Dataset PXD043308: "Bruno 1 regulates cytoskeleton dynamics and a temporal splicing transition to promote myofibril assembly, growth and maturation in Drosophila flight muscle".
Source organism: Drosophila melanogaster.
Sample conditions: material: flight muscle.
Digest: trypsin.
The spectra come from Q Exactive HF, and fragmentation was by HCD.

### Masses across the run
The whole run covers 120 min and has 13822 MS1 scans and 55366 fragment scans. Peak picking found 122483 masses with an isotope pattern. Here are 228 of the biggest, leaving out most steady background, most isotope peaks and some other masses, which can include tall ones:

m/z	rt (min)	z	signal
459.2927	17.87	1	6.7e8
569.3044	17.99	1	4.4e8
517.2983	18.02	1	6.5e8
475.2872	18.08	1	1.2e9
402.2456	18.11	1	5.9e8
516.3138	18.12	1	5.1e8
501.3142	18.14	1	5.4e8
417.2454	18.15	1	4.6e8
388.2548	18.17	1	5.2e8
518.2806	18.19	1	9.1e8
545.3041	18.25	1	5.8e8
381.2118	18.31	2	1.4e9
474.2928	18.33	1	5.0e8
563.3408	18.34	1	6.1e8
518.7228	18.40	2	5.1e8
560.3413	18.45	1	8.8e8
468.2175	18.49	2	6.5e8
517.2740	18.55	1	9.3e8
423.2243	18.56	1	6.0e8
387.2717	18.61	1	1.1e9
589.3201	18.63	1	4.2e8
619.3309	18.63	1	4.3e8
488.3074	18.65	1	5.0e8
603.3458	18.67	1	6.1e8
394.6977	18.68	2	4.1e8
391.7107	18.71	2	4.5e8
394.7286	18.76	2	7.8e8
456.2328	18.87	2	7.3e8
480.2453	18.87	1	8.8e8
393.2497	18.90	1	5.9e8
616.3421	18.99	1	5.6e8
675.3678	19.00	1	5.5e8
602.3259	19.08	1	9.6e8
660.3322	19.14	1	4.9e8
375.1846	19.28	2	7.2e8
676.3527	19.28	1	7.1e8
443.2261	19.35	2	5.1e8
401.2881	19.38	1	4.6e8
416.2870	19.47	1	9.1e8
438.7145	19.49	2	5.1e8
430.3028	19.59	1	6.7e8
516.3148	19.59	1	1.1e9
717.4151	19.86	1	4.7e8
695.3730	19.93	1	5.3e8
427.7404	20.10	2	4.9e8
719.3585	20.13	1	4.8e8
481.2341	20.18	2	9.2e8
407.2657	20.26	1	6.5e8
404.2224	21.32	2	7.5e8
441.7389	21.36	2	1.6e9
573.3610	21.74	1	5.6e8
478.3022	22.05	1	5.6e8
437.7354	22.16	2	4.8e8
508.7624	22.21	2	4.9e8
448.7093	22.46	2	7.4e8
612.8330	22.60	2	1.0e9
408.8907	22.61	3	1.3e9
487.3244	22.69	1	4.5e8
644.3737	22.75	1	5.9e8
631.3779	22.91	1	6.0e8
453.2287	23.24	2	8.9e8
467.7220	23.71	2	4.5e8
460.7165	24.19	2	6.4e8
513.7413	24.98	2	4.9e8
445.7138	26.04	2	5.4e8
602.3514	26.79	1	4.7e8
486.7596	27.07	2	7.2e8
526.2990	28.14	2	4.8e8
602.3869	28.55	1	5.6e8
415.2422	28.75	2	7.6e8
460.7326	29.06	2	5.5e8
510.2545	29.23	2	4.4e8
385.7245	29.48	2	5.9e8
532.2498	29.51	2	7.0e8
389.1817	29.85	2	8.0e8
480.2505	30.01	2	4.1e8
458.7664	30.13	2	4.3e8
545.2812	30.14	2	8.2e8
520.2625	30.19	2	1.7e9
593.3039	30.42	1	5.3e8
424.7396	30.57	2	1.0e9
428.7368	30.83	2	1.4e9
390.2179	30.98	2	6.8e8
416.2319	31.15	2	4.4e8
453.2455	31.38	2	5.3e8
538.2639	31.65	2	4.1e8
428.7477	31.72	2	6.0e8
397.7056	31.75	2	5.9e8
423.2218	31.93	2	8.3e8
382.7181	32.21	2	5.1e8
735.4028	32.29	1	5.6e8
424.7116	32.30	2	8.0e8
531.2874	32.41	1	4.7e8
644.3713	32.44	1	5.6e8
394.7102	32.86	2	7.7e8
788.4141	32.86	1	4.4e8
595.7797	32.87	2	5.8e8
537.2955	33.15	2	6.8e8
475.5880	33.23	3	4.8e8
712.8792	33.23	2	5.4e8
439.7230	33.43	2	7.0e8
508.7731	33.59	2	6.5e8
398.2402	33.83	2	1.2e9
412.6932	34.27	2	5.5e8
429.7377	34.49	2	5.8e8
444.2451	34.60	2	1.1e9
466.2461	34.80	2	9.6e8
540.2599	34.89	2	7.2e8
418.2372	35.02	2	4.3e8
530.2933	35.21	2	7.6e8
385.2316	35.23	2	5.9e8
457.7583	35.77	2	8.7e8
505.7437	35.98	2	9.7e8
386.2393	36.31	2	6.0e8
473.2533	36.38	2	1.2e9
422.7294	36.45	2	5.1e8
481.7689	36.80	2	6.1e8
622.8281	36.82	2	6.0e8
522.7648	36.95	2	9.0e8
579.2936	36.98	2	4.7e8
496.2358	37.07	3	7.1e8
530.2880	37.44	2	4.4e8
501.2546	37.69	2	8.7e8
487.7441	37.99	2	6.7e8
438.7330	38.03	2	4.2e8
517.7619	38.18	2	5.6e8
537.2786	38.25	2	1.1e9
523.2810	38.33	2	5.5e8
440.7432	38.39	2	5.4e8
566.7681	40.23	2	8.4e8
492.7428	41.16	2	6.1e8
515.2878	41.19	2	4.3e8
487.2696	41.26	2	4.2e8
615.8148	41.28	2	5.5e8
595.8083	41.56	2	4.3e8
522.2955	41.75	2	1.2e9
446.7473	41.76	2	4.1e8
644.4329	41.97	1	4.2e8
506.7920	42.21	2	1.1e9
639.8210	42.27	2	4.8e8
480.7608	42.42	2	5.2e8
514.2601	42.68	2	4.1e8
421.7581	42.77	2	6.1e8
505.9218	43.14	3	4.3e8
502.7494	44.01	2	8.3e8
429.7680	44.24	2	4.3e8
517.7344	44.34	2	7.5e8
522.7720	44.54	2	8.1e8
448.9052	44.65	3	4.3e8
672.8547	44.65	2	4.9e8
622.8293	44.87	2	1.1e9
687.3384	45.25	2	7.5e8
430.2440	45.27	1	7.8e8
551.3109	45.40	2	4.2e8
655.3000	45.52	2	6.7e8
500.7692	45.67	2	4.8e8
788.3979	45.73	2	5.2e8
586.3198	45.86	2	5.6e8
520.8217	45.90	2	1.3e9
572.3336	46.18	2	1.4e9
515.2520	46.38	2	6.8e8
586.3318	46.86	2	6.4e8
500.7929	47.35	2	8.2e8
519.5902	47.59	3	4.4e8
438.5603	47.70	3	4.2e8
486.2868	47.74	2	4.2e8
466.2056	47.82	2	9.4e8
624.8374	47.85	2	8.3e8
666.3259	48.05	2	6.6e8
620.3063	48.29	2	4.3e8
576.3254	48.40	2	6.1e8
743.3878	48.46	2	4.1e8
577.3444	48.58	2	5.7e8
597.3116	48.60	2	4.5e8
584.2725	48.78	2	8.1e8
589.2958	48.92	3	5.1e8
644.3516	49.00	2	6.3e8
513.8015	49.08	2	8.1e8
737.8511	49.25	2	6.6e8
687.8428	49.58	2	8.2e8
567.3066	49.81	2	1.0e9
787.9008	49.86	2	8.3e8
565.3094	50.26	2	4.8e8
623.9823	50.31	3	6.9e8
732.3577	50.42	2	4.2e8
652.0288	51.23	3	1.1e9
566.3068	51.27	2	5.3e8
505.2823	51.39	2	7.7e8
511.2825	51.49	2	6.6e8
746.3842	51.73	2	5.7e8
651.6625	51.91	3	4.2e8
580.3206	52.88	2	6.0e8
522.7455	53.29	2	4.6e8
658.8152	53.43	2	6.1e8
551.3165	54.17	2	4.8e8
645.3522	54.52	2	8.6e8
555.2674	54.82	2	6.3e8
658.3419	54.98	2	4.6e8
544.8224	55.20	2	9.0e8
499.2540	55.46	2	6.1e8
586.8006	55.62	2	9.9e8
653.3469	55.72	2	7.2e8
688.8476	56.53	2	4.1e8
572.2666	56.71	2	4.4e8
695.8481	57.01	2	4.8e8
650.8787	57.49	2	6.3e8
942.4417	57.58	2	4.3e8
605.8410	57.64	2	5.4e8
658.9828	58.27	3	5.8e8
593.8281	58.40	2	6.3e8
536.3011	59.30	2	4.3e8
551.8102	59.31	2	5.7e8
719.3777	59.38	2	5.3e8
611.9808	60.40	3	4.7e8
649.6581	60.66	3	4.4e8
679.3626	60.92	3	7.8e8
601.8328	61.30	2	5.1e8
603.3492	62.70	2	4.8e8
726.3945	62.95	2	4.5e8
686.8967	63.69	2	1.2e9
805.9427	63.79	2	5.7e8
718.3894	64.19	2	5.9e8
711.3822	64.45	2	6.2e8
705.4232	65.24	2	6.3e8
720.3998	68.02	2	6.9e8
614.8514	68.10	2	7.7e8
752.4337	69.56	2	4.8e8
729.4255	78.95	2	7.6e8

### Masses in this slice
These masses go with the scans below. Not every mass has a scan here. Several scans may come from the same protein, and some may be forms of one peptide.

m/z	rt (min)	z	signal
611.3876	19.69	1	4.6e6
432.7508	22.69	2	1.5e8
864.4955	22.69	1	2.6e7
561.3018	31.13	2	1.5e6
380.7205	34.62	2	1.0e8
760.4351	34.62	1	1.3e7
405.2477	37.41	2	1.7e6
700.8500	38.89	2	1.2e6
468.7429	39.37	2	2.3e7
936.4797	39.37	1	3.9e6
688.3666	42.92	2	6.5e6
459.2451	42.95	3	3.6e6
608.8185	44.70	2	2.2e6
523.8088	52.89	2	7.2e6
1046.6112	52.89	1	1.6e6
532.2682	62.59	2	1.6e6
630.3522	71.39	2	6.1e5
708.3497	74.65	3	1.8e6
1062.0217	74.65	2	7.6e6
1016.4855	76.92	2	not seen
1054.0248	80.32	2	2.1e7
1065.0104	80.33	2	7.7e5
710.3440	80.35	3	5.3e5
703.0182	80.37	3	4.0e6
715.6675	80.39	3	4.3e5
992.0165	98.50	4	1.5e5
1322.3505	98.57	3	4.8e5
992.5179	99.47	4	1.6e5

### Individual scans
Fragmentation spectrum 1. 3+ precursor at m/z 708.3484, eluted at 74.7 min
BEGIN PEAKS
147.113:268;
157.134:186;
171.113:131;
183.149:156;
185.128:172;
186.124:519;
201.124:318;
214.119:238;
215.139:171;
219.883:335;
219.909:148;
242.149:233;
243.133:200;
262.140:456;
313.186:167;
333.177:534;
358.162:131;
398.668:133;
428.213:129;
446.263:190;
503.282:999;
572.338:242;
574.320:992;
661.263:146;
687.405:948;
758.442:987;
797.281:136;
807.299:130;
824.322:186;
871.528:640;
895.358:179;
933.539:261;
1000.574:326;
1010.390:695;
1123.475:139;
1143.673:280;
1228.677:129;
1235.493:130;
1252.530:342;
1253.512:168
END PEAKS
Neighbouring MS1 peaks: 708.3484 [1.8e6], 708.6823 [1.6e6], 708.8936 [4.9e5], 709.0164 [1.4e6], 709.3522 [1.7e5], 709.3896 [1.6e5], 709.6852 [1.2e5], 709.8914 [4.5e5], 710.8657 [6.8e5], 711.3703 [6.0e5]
Possible sequences: {"NVEGM(ox)NYADIEIALAGLADK": "99%"}
Source protein: Dihydrolipoyllysine-residue succinyltransferase component of 2-oxoglutarate dehydrogenase complex, mitochondrial (Dlst, Q9VGQ1)
Peak annotations:
147.113  y1
262.140  y2
333.177  y3
446.263  y4
503.282  y5
574.320  y6
687.405  y7
758.442  y8
871.528  y9
1000.574  y10
1228.677  y12
214.119  b2
661.263  b6
824.322  b7
895.358  b8
1010.390  b9
1123.475  b10
807.299  b7-NH3
1235.493  b11-NH3
186.124  a2
157.134  int(IA-CO)
171.113  int(GL)
185.128  int(IA)
215.139  int(IE-CO)
242.149  int(LAG)
243.133  int(IE)
313.186  int(ALAG)
358.162  int(DIE)

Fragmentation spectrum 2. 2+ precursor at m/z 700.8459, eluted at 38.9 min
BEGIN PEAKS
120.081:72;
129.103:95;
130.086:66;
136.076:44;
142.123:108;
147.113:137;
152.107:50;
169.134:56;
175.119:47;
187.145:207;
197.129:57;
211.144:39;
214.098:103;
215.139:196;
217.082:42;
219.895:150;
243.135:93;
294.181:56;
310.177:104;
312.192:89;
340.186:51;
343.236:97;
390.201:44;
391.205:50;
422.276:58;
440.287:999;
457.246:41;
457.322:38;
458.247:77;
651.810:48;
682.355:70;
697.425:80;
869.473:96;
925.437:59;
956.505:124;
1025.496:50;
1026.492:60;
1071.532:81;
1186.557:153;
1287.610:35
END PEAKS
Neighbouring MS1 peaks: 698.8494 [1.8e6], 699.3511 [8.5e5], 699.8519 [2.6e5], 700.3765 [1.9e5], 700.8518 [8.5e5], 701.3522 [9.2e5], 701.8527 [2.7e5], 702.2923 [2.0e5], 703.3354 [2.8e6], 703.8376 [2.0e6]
Possible sequences: {"LTDDSGDTGVPPVK": "99%"}
Source protein: Imaginal disk growth factor 6 (Idgf6, Q23997)
Peak annotations:
147.113  y1
343.236  y3
440.287  y4
697.425  y7
869.473  y9
956.505  y10
1071.532  y11
1186.557  y12
1287.610  y13
215.139  b2
129.103  y1-H2O
130.086  y1-NH3
422.276  y4-H2O
197.129  b2-H2O
187.145  a2
217.082  int(TD)
294.181  int(VPP)

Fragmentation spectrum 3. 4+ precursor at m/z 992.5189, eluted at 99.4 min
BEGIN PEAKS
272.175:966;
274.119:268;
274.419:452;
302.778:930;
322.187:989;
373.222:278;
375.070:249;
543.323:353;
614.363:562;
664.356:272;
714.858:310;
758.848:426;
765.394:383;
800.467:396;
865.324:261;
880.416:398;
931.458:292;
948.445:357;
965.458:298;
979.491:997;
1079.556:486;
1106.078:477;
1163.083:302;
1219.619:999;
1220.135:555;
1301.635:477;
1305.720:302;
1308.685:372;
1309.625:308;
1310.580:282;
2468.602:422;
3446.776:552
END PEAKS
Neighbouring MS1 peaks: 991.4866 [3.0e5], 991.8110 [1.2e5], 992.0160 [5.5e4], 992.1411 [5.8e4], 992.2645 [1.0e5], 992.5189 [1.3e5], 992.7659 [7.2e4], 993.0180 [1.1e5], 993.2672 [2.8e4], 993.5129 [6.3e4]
Possible sequences: {"ASAYALQDQPVVNAVIDGTDIVYRDYVDISVAVATPR selected as M+2": "60%"}
Source protein: Dihydrolipoyllysine-residue succinyltransferase component of 2-oxoglutarate dehydrogenase complex, mitochondrial (Dlst, Q9VGQ1), if the peptide is right
Peak annotations:
272.175  y2
373.222  y3
543.323  y5
614.363  y6
800.467  y8
1163.083  y21++
1219.619  y22++
948.445  b9

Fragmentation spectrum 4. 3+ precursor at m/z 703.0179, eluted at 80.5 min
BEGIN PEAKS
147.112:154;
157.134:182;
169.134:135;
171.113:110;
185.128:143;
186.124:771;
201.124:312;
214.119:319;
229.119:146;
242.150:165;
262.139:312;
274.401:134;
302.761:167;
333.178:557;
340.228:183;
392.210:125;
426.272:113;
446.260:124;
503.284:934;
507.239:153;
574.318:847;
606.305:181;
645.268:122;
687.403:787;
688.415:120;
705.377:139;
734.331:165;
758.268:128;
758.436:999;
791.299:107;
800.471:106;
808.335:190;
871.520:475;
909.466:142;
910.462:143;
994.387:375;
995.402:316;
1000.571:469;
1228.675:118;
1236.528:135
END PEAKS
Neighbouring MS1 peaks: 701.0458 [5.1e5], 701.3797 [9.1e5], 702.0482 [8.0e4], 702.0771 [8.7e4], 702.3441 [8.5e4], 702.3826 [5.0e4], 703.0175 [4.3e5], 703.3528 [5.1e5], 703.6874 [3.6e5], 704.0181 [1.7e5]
Compared with scan 1, the neutral mass is about 15.99 Da lighter. The peaks in common include that scan's y4, y5, y6, y7, y8, y9, y10 and y12. Moved by the same mass: scan 1's b6 to 645.268, b7 to 808.335, b9 to 994.387.
Possible sequences: {"NVEGMNYADIEIALAGLADK": "99%"}
Source protein: Dihydrolipoyllysine-residue succinyltransferase component of 2-oxoglutarate dehydrogenase complex, mitochondrial (Dlst, Q9VGQ1)
Peak annotations:
147.112  y1
262.139  y2
333.178  y3
446.260  y4
503.284  y5
574.318  y6
687.403  y7
758.436  y8
871.520  y9
1000.571  y10
1228.675  y12
214.119  b2
645.268  b6
808.335  b7
994.387  b9
1236.528  b11
791.299  b7-NH3
186.124  a2
157.134  int(IA-CO)
171.113  int(GL)
185.128  int(IA)
201.124  int(VE-CO)
229.119  int(VE)
242.150  int(LAG)

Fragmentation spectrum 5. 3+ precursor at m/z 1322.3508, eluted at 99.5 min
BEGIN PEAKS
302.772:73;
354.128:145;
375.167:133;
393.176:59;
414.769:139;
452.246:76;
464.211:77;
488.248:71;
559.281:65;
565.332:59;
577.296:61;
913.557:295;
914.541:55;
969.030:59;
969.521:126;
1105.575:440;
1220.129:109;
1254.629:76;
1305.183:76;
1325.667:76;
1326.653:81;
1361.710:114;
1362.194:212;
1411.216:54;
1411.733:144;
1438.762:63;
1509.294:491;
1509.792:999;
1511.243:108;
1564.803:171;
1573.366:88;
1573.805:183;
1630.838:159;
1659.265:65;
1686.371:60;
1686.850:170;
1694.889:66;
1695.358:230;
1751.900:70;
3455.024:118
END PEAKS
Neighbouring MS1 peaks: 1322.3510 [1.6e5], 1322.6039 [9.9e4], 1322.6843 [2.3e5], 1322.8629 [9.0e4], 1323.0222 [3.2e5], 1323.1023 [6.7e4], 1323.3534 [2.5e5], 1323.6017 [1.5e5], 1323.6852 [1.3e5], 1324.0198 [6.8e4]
Possible sequences: {"ASAYALQDQPVVNAVIDGTDIVYRDYVDISVAVATPR": "90%"}
Source protein: Dihydrolipoyllysine-residue succinyltransferase component of 2-oxoglutarate dehydrogenase complex, mitochondrial (Dlst, Q9VGQ1)
Peak annotations:
913.557  y9
969.030  y17++
1105.575  y20++
1361.710  y25++
1411.216  y26++
1509.294  y28++
1630.838  y30++
1694.889  y31++
393.176  b4
464.211  b5
577.296  b6
1564.803  y29-NH3++
1686.371  y31-NH3++
375.167  b4-H2O
559.281  b6-H2O
1509.792  b15-H2O

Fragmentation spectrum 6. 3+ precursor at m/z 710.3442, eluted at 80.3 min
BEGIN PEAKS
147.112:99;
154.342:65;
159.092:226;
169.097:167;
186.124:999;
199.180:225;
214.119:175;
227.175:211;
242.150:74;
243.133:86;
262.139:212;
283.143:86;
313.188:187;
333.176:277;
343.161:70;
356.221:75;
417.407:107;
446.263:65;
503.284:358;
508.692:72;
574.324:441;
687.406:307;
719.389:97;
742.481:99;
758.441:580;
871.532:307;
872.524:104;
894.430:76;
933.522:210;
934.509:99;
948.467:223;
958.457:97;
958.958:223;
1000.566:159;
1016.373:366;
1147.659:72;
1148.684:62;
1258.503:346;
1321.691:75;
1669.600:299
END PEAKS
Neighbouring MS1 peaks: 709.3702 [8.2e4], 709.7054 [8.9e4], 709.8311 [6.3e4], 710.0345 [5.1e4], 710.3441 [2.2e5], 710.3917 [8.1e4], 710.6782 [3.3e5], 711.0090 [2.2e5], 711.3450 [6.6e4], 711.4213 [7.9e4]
Against scan 4, the neutral mass is about 21.98 Da heavier. The peaks in common include that scan's y3, y4, y5, y6, y7, y8, y9 and y10. Moved by the same mass: scan 4's b9 to 1016.373, b11 to 1258.503.
Possible sequences: {"NVEGMNYADIEIALAGLADK with a sodium ion in place of a proton (+21.982 Da); the site is not settled": "90%"}
Source protein: Dihydrolipoyllysine-residue succinyltransferase component of 2-oxoglutarate dehydrogenase complex, mitochondrial (Dlst, Q9VGQ1)
Peak annotations:
147.112  y1
262.139  y2
333.176  y3
446.263  y4
503.284  y5
574.324  y6
687.406  y7
758.441  y8
871.532  y9
1000.566  y10
1321.691  y13
958.457  y18++
214.119  b2
343.161  b3
1016.373  b9
1258.503  b11
186.124  a2
242.150  int(LAG)
243.133  int(IE)
313.188  int(ALAG)
356.221  int(IEI)

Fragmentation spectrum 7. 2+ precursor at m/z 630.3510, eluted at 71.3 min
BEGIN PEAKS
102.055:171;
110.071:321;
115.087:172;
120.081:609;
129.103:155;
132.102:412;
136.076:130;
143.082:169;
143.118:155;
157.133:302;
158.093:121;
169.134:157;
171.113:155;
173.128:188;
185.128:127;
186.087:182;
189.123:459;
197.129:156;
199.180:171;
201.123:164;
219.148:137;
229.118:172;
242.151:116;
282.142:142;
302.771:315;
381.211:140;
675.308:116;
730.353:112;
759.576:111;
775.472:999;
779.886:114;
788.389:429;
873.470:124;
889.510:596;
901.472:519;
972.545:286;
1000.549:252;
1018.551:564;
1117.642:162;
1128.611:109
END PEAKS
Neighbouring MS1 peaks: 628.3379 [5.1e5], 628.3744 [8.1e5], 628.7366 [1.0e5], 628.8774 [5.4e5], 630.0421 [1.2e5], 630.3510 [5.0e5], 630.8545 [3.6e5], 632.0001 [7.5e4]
Possible sequences: not identified

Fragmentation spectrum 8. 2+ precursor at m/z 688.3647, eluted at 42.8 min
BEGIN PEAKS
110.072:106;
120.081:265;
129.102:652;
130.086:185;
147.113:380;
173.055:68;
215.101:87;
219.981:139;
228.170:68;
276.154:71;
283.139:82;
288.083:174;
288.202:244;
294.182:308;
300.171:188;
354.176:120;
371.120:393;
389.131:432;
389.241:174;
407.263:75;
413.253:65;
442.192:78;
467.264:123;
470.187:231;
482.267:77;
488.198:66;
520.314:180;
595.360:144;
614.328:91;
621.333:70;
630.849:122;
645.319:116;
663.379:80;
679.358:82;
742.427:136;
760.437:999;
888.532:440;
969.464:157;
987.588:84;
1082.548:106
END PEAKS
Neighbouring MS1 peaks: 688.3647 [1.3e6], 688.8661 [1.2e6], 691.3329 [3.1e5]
Possible sequences: {"DGDTVKPGQALFK": "99%"}
Source protein: Dihydrolipoyllysine-residue succinyltransferase component of 2-oxoglutarate dehydrogenase complex, mitochondrial (Dlst, Q9VGQ1)
Peak annotations:
147.113  y1
294.182  y2
407.263  y3
663.379  y6
760.437  y7
888.532  y8
630.849  y12++
173.055  b2
288.083  b3
389.131  b4
488.198  b5
969.464  b10
1082.548  b11
129.102  y1-H2O
130.086  y1-NH3
371.120  b4-H2O
470.187  b5-H2O
679.358  prec-H2O++
228.170  int(VK)
283.139  int(PGQ)
354.176  int(PGQA)
467.264  int(PGQAL)
614.328  int(PGQALF)
120.081  imm(F)

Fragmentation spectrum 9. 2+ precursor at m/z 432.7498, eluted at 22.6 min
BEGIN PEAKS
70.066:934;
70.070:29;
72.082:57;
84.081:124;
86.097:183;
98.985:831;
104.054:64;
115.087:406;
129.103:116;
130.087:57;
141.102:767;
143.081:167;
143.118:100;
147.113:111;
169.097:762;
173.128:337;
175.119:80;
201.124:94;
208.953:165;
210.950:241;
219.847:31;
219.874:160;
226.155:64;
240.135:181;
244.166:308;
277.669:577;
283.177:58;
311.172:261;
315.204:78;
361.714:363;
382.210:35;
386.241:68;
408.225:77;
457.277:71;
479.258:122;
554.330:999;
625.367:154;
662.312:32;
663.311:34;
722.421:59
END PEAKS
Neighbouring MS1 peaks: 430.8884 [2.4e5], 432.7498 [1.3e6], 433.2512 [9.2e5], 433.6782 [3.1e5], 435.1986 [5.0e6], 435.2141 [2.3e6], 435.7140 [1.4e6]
Possible sequences: {"AAPAPAAAPK": "99%"}
Source protein: Dihydrolipoyllysine-residue succinyltransferase component of 2-oxoglutarate dehydrogenase complex, mitochondrial (Dlst, Q9VGQ1)
Peak annotations:
147.113  y1
244.166  y2
315.204  y3
386.241  y4
457.277  y5
554.330  y6
277.669  y6++
625.367  y7
722.421  y8
361.714  y8++
143.081  b2
240.135  b3
311.172  b4
408.225  b5
479.258  b6
129.103  y1-H2O
130.087  y1-NH3
226.155  y2-H2O
115.087  a2
283.177  a4
141.102  int(AP-CO)
169.097  int(AP)
70.066  imm(P)
84.081  imm(K-NH3)

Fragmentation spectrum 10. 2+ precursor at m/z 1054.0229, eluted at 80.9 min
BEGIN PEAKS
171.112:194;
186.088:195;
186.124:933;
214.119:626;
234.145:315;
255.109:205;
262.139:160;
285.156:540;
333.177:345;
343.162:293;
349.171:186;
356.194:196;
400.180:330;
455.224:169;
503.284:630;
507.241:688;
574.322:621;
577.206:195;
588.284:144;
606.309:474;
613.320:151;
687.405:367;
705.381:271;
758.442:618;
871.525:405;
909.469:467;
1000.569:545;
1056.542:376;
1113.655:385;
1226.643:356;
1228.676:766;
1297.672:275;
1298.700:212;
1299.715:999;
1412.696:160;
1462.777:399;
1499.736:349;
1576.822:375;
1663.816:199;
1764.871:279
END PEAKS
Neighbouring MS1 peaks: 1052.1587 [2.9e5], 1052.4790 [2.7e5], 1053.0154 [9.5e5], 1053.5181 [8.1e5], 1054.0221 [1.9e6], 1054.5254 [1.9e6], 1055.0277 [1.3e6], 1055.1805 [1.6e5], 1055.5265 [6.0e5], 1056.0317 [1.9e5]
Same neutral mass as scan 4, at another charge and at about the same time. Shared peaks include that scan's y3, y5, y6, y7, y8, y9, y10 and y12.
Possible sequences: {"NVEGMNYADIEIALAGLADK": "99%"}
Source protein: Dihydrolipoyllysine-residue succinyltransferase component of 2-oxoglutarate dehydrogenase complex, mitochondrial (Dlst, Q9VGQ1)
Peak annotations:
262.139  y2
333.177  y3
503.284  y5
574.322  y6
687.405  y7
758.442  y8
871.525  y9
1000.569  y10
1113.655  y11
1228.676  y12
1299.715  y13
1462.777  y14
1576.822  y15
1764.871  y17
214.119  b2
343.162  b3
400.180  b4
186.124  a2
171.112  int(GL)

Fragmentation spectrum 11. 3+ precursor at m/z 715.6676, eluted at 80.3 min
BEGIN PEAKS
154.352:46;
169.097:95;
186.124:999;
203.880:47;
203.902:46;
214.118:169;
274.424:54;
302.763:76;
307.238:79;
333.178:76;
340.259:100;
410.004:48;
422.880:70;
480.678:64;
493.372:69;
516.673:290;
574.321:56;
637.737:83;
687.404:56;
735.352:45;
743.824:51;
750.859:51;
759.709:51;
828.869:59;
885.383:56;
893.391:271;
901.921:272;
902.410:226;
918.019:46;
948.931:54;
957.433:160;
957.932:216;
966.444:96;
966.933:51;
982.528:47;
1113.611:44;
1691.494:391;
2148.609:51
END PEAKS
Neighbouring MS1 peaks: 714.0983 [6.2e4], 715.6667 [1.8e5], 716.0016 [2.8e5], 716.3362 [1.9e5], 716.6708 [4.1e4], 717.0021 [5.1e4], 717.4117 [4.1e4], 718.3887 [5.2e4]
Possible sequences: {"NVEGMNYADIEIALAGLADK plus a calcium ion in place of two protons (+37.947 Da), site not determined": "40%"}
Source protein: Dihydrolipoyllysine-residue succinyltransferase component of 2-oxoglutarate dehydrogenase complex, mitochondrial (Dlst, Q9VGQ1), if the peptide is right
Peak annotations:
333.178  y3
574.321  y6
687.404  y7
750.859  y14++
901.921  y17++
966.444  y18++
214.118  b2
957.433  y18-H2O++
957.932  y18-NH3++
186.124  a2

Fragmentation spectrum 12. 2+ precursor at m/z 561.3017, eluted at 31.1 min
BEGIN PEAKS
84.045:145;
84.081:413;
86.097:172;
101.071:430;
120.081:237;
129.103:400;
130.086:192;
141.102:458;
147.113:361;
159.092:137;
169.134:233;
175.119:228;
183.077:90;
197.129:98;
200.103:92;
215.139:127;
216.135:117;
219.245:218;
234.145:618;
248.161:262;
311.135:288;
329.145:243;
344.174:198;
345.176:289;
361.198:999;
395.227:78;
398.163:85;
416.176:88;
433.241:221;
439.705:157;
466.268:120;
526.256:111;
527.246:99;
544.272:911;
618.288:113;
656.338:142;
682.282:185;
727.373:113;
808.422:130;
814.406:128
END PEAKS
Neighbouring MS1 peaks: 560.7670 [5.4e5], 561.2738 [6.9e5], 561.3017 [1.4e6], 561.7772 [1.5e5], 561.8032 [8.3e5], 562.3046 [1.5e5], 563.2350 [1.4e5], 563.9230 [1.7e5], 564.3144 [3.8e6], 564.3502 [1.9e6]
Possible sequences: {"K(cam)QNLDAFTK": "65%"}
Source protein: Dihydrolipoyllysine-residue succinyltransferase component of 2-oxoglutarate dehydrogenase complex, mitochondrial (Dlst, Q9VGQ1), if the peptide is right
Peak annotations:
147.113  y1
248.161  y2
395.227  y3
466.268  y4
808.422  y7
656.338  b5
727.373  b6
129.103  y1-H2O
130.086  y1-NH3
84.045  imm(Q-NH3)
84.081  imm(K-NH3)
86.097  imm(L/I)
101.071  imm(Q)
120.081  imm(F)

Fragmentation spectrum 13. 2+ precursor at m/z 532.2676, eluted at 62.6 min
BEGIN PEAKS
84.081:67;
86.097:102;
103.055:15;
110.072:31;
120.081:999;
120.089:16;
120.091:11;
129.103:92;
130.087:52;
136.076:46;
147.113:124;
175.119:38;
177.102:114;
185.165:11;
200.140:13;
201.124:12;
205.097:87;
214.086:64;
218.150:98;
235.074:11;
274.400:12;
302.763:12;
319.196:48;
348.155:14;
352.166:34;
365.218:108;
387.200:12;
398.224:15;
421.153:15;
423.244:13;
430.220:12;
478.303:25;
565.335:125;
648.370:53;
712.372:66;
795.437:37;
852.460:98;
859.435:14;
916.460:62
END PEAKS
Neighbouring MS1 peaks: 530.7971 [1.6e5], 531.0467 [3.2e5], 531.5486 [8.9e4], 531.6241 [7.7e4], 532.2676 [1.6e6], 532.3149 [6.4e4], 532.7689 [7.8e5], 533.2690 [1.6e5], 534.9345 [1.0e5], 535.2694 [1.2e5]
Possible sequences: {"FGFM(ox)SIFAK": "99%"}
Source protein: Dihydrolipoyllysine-residue succinyltransferase component of 2-oxoglutarate dehydrogenase complex, mitochondrial (Dlst, Q9VGQ1)
Peak annotations:
147.113  y1
218.150  y2
365.218  y3
478.303  y4
565.335  y5
712.372  y6
859.435  y7
430.220  y7++
916.460  y8
205.097  b2
352.166  b3
129.103  y1-H2O
130.087  y1-NH3
200.140  y2-H2O
201.124  y2-NH3
648.370  y6-CH4SO
795.437  y7-CH4SO
398.224  y7-CH4SO++
852.460  y8-CH4SO
177.102  a2
235.074  int(M(ox)S)
84.081  imm(K-NH3)
86.097  imm(L/I)
120.081  imm(F)

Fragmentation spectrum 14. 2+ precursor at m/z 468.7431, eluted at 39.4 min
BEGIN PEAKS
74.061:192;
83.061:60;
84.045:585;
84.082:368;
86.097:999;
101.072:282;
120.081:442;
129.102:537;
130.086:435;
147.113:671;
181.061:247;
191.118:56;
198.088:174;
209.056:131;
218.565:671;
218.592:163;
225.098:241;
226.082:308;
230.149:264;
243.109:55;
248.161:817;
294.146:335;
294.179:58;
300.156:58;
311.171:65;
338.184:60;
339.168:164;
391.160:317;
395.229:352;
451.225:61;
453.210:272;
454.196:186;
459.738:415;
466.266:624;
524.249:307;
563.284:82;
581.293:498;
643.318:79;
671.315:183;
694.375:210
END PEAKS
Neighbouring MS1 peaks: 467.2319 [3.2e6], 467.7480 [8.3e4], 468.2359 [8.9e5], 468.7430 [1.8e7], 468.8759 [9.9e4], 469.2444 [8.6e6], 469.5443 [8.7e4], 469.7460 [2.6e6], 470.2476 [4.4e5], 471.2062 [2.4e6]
Possible sequences: {"QNLDAFTK": "99%"}
Source protein: Dihydrolipoyllysine-residue succinyltransferase component of 2-oxoglutarate dehydrogenase complex, mitochondrial (Dlst, Q9VGQ1)
Peak annotations:
147.113  y1
248.161  y2
395.229  y3
466.266  y4
581.293  y5
694.375  y6
243.109  b2
129.102  y1-H2O
130.086  y1-NH3
230.149  y2-H2O
563.284  y5-H2O
225.098  b2-H2O
226.082  b2-NH3
338.184  b3-H2O
339.168  b3-NH3
453.210  b4-H2O
454.196  b4-NH3
524.249  b5-H2O
671.315  b6-H2O
101.072  a1
459.738  prec-H2O++
300.156  int(LDA)
74.061  imm(T)
84.045  imm(Q-NH3)
84.082  imm(K-NH3)
86.097  imm(L/I)
120.081  imm(F)

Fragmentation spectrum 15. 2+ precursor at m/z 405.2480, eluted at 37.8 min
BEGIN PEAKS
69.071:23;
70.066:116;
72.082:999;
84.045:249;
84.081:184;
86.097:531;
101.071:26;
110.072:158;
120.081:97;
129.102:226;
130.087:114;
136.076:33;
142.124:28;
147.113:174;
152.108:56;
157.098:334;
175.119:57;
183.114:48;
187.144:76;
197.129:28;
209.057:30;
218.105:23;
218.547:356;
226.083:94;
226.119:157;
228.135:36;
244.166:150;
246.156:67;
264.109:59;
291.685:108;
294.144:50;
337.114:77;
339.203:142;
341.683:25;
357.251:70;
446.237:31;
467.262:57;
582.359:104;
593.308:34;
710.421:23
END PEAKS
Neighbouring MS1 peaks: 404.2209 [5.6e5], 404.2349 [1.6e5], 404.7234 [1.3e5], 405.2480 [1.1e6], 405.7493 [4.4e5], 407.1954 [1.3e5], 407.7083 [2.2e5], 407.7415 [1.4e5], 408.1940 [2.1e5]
Possible sequences: {"VGAPQLPK": "99%"}
Source protein: Imaginal disk growth factor 6 (Idgf6, Q23997)
Peak annotations:
147.113  y1
244.166  y2
357.251  y3
582.359  y5
291.685  y5++
710.421  y7
157.098  b2
228.135  b3
130.087  y1-NH3
129.102  a2
226.119  int(PQ)
339.203  int(PQL)
70.066  imm(P)
72.082  imm(V)
84.045  imm(Q-NH3)
84.081  imm(K-NH3)
86.097  imm(L/I)
101.071  imm(Q)

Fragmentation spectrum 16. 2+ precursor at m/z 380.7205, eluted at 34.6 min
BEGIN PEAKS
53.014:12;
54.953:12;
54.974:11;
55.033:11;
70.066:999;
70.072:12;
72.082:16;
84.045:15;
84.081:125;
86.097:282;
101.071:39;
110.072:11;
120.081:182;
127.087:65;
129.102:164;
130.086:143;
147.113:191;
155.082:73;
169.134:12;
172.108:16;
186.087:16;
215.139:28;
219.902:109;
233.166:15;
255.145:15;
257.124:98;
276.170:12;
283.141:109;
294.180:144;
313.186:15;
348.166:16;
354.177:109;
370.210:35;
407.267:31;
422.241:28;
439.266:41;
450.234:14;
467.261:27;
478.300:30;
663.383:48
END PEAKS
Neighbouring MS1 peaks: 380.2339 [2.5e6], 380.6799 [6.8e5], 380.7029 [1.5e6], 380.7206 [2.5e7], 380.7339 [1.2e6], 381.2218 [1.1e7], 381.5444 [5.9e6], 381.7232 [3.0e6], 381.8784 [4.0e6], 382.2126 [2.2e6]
Against scan 8, the neutral mass is about 615.29 Da lighter. Shared peaks include scan 8's y1, y2, y3 and y6. Moved by the same mass: that scan's b10 to 354.177 (b4 here), b11 to 467.261 (b5 here).
Possible sequences: {"PGQALFK": "99%"}
Source protein: Dihydrolipoyllysine-residue succinyltransferase component of 2-oxoglutarate dehydrogenase complex, mitochondrial (Dlst, Q9VGQ1)
Peak annotations:
147.113  y1
294.180  y2
407.267  y3
478.300  y4
663.383  y6
155.082  b2
283.141  b3
354.177  b4
467.261  b5
129.102  y1-H2O
130.086  y1-NH3
276.170  y2-H2O
450.234  b5-NH3
127.087  a2
255.145  a3
439.266  a5
186.087  int(GQ)
257.124  int(GQA)
313.186  int(QAL)
370.210  int(GQAL)
70.066  imm(P)
84.045  imm(Q-NH3)
84.081  imm(K-NH3)
86.097  imm(L/I)
101.071  imm(Q)
120.081  imm(F)

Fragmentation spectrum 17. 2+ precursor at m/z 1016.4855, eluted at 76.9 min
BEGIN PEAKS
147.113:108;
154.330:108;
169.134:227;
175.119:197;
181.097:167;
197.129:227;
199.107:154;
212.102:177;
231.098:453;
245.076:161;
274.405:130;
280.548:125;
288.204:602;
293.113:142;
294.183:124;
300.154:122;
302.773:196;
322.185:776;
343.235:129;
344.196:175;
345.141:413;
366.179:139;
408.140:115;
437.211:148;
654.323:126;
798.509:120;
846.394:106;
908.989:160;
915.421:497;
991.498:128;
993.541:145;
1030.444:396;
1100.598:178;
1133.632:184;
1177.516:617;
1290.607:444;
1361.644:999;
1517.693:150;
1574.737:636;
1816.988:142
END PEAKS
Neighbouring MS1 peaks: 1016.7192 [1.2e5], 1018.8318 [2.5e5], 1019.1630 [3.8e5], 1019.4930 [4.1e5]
Possible sequences: {"TENLGGVALFDLSYDDFR": "99%"}
Source protein: Imaginal disk growth factor 6 (Idgf6, Q23997)
Peak annotations:
175.119  y1
322.185  y2
437.211  y3
915.421  y7
1030.444  y8
1177.516  y9
1290.607  y10
1361.644  y11
1574.737  y14
231.098  b2
345.141  b3

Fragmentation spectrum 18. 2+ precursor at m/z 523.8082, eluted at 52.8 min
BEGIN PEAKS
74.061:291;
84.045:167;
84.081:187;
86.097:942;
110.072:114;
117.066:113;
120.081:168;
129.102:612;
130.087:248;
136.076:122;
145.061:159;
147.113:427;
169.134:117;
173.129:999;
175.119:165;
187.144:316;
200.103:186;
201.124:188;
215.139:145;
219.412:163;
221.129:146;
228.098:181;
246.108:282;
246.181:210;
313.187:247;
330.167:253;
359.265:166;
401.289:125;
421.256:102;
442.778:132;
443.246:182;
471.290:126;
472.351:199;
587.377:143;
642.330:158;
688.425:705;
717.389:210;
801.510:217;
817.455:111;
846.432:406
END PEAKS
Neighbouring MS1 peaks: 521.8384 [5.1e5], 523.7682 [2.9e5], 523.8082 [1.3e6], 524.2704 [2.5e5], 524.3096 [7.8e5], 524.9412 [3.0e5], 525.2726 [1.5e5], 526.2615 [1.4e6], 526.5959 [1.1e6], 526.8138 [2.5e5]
Possible sequences: {"SGTLTDILVK": "99%"}
Source protein: Dihydrolipoyllysine-residue succinyltransferase component of 2-oxoglutarate dehydrogenase complex, mitochondrial (Dlst, Q9VGQ1)
Peak annotations:
147.113  y1
246.181  y2
359.265  y3
472.351  y4
587.377  y5
688.425  y6
801.510  y7
145.061  b2
246.108  b3
129.102  y1-H2O
130.087  y1-NH3
442.778  y8-H2O++
471.290  y9-H2O++
228.098  b3-H2O
117.066  a2
187.144  int(TL-CO)
215.139  int(TL)
330.167  int(LTD)
74.061  imm(T)
84.081  imm(K-NH3)
86.097  imm(L/I)

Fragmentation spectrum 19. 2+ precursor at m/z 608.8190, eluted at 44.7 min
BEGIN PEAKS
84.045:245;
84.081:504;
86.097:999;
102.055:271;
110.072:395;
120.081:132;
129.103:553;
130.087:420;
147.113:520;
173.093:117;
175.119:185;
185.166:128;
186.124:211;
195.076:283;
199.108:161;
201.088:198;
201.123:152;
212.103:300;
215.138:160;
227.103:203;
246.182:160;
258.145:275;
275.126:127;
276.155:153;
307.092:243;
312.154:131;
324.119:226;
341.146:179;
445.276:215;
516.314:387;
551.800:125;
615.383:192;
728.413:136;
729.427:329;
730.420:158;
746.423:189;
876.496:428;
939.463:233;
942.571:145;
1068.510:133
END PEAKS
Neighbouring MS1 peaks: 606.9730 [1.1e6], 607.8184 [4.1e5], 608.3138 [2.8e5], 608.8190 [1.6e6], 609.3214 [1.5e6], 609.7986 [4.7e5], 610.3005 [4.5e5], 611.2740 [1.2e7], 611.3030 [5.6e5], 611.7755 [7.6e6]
Possible sequences: {"NPEFNVAAQVK": "99%"}
Source protein: Imaginal disk growth factor 6 (Idgf6, Q23997)
Peak annotations:
147.113  y1
246.182  y2
445.276  y4
516.314  y5
615.383  y6
729.427  y7
876.496  y8
551.800  y10++
212.103  b2
341.146  b3
129.103  y1-H2O
130.087  y1-NH3
195.076  b2-NH3
324.119  b3-NH3
84.045  imm(E-H2O)
84.081  imm(K-NH3)
102.055  imm(E)
120.081  imm(F)

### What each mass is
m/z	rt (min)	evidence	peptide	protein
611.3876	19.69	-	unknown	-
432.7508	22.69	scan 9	AAPAPAAAPK	Dlst
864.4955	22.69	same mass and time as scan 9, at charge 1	AAPAPAAAPK	Dlst
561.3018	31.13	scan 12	K(cam)QNLDAFTK (uncertain)	Dlst, if the peptide is right
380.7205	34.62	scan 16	PGQALFK	Dlst
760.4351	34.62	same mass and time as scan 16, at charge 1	PGQALFK	Dlst
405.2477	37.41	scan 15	VGAPQLPK	Idgf6
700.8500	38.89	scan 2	LTDDSGDTGVPPVK	Idgf6
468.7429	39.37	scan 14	QNLDAFTK	Dlst
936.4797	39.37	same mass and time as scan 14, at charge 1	QNLDAFTK	Dlst
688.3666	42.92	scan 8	DGDTVKPGQALFK	Dlst
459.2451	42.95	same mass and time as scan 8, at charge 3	DGDTVKPGQALFK	Dlst
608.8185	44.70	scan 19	NPEFNVAAQVK	Idgf6
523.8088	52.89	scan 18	SGTLTDILVK	Dlst
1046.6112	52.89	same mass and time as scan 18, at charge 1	SGTLTDILVK	Dlst
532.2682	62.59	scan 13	FGFM(ox)SIFAK	Dlst
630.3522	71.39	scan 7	unknown	-
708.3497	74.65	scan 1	NVEGM(ox)NYADIEIALAGLADK	Dlst
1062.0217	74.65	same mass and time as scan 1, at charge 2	NVEGM(ox)NYADIEIALAGLADK	Dlst
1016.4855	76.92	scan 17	TENLGGVALFDLSYDDFR	Idgf6
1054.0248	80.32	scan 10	NVEGMNYADIEIALAGLADK	Dlst
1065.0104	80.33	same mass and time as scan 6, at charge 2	NVEGMNYADIEIALAGLADK plus a sodium ion in place of a proton (+21.982 Da), site not determined	Dlst
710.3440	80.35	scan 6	NVEGMNYADIEIALAGLADK plus a sodium ion in place of a proton (+21.982 Da), site not determined	Dlst
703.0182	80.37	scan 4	NVEGMNYADIEIALAGLADK	Dlst
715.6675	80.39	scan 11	NVEGMNYADIEIALAGLADK with a calcium ion in place of two protons (+37.947 Da) (unlocalised) (only a guess)	Dlst, if the peptide is right
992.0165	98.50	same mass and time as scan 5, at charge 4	ASAYALQDQPVVNAVIDGTDIVYRDYVDISVAVATPR	Dlst
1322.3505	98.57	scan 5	ASAYALQDQPVVNAVIDGTDIVYRDYVDISVAVATPR	Dlst
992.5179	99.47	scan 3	ASAYALQDQPVVNAVIDGTDIVYRDYVDISVAVATPR selected as M+2 (uncertain)	Dlst, if the peptide is right

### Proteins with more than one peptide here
- Scans 1, 4, 5, 6, 8, 9, 10, 13, 14, 16 and 18: 8 peptides of Dihydrolipoyllysine-residue succinyltransferase component of 2-oxoglutarate dehydrogenase complex, mitochondrial (Dlst, Q9VGQ1). These scans cover residues 126-148, 172-181, 282-289, 295-340 and 349-368 of its 468 residues. Scans 3, 11 and 12 may belong here too.
- Scans 2, 15, 17 and 19: 4 peptides of Imaginal disk growth factor 6 (Idgf6, Q23997). These scans cover residues 21-28, 280-290, 315-328 and 415-432 of its 452 residues.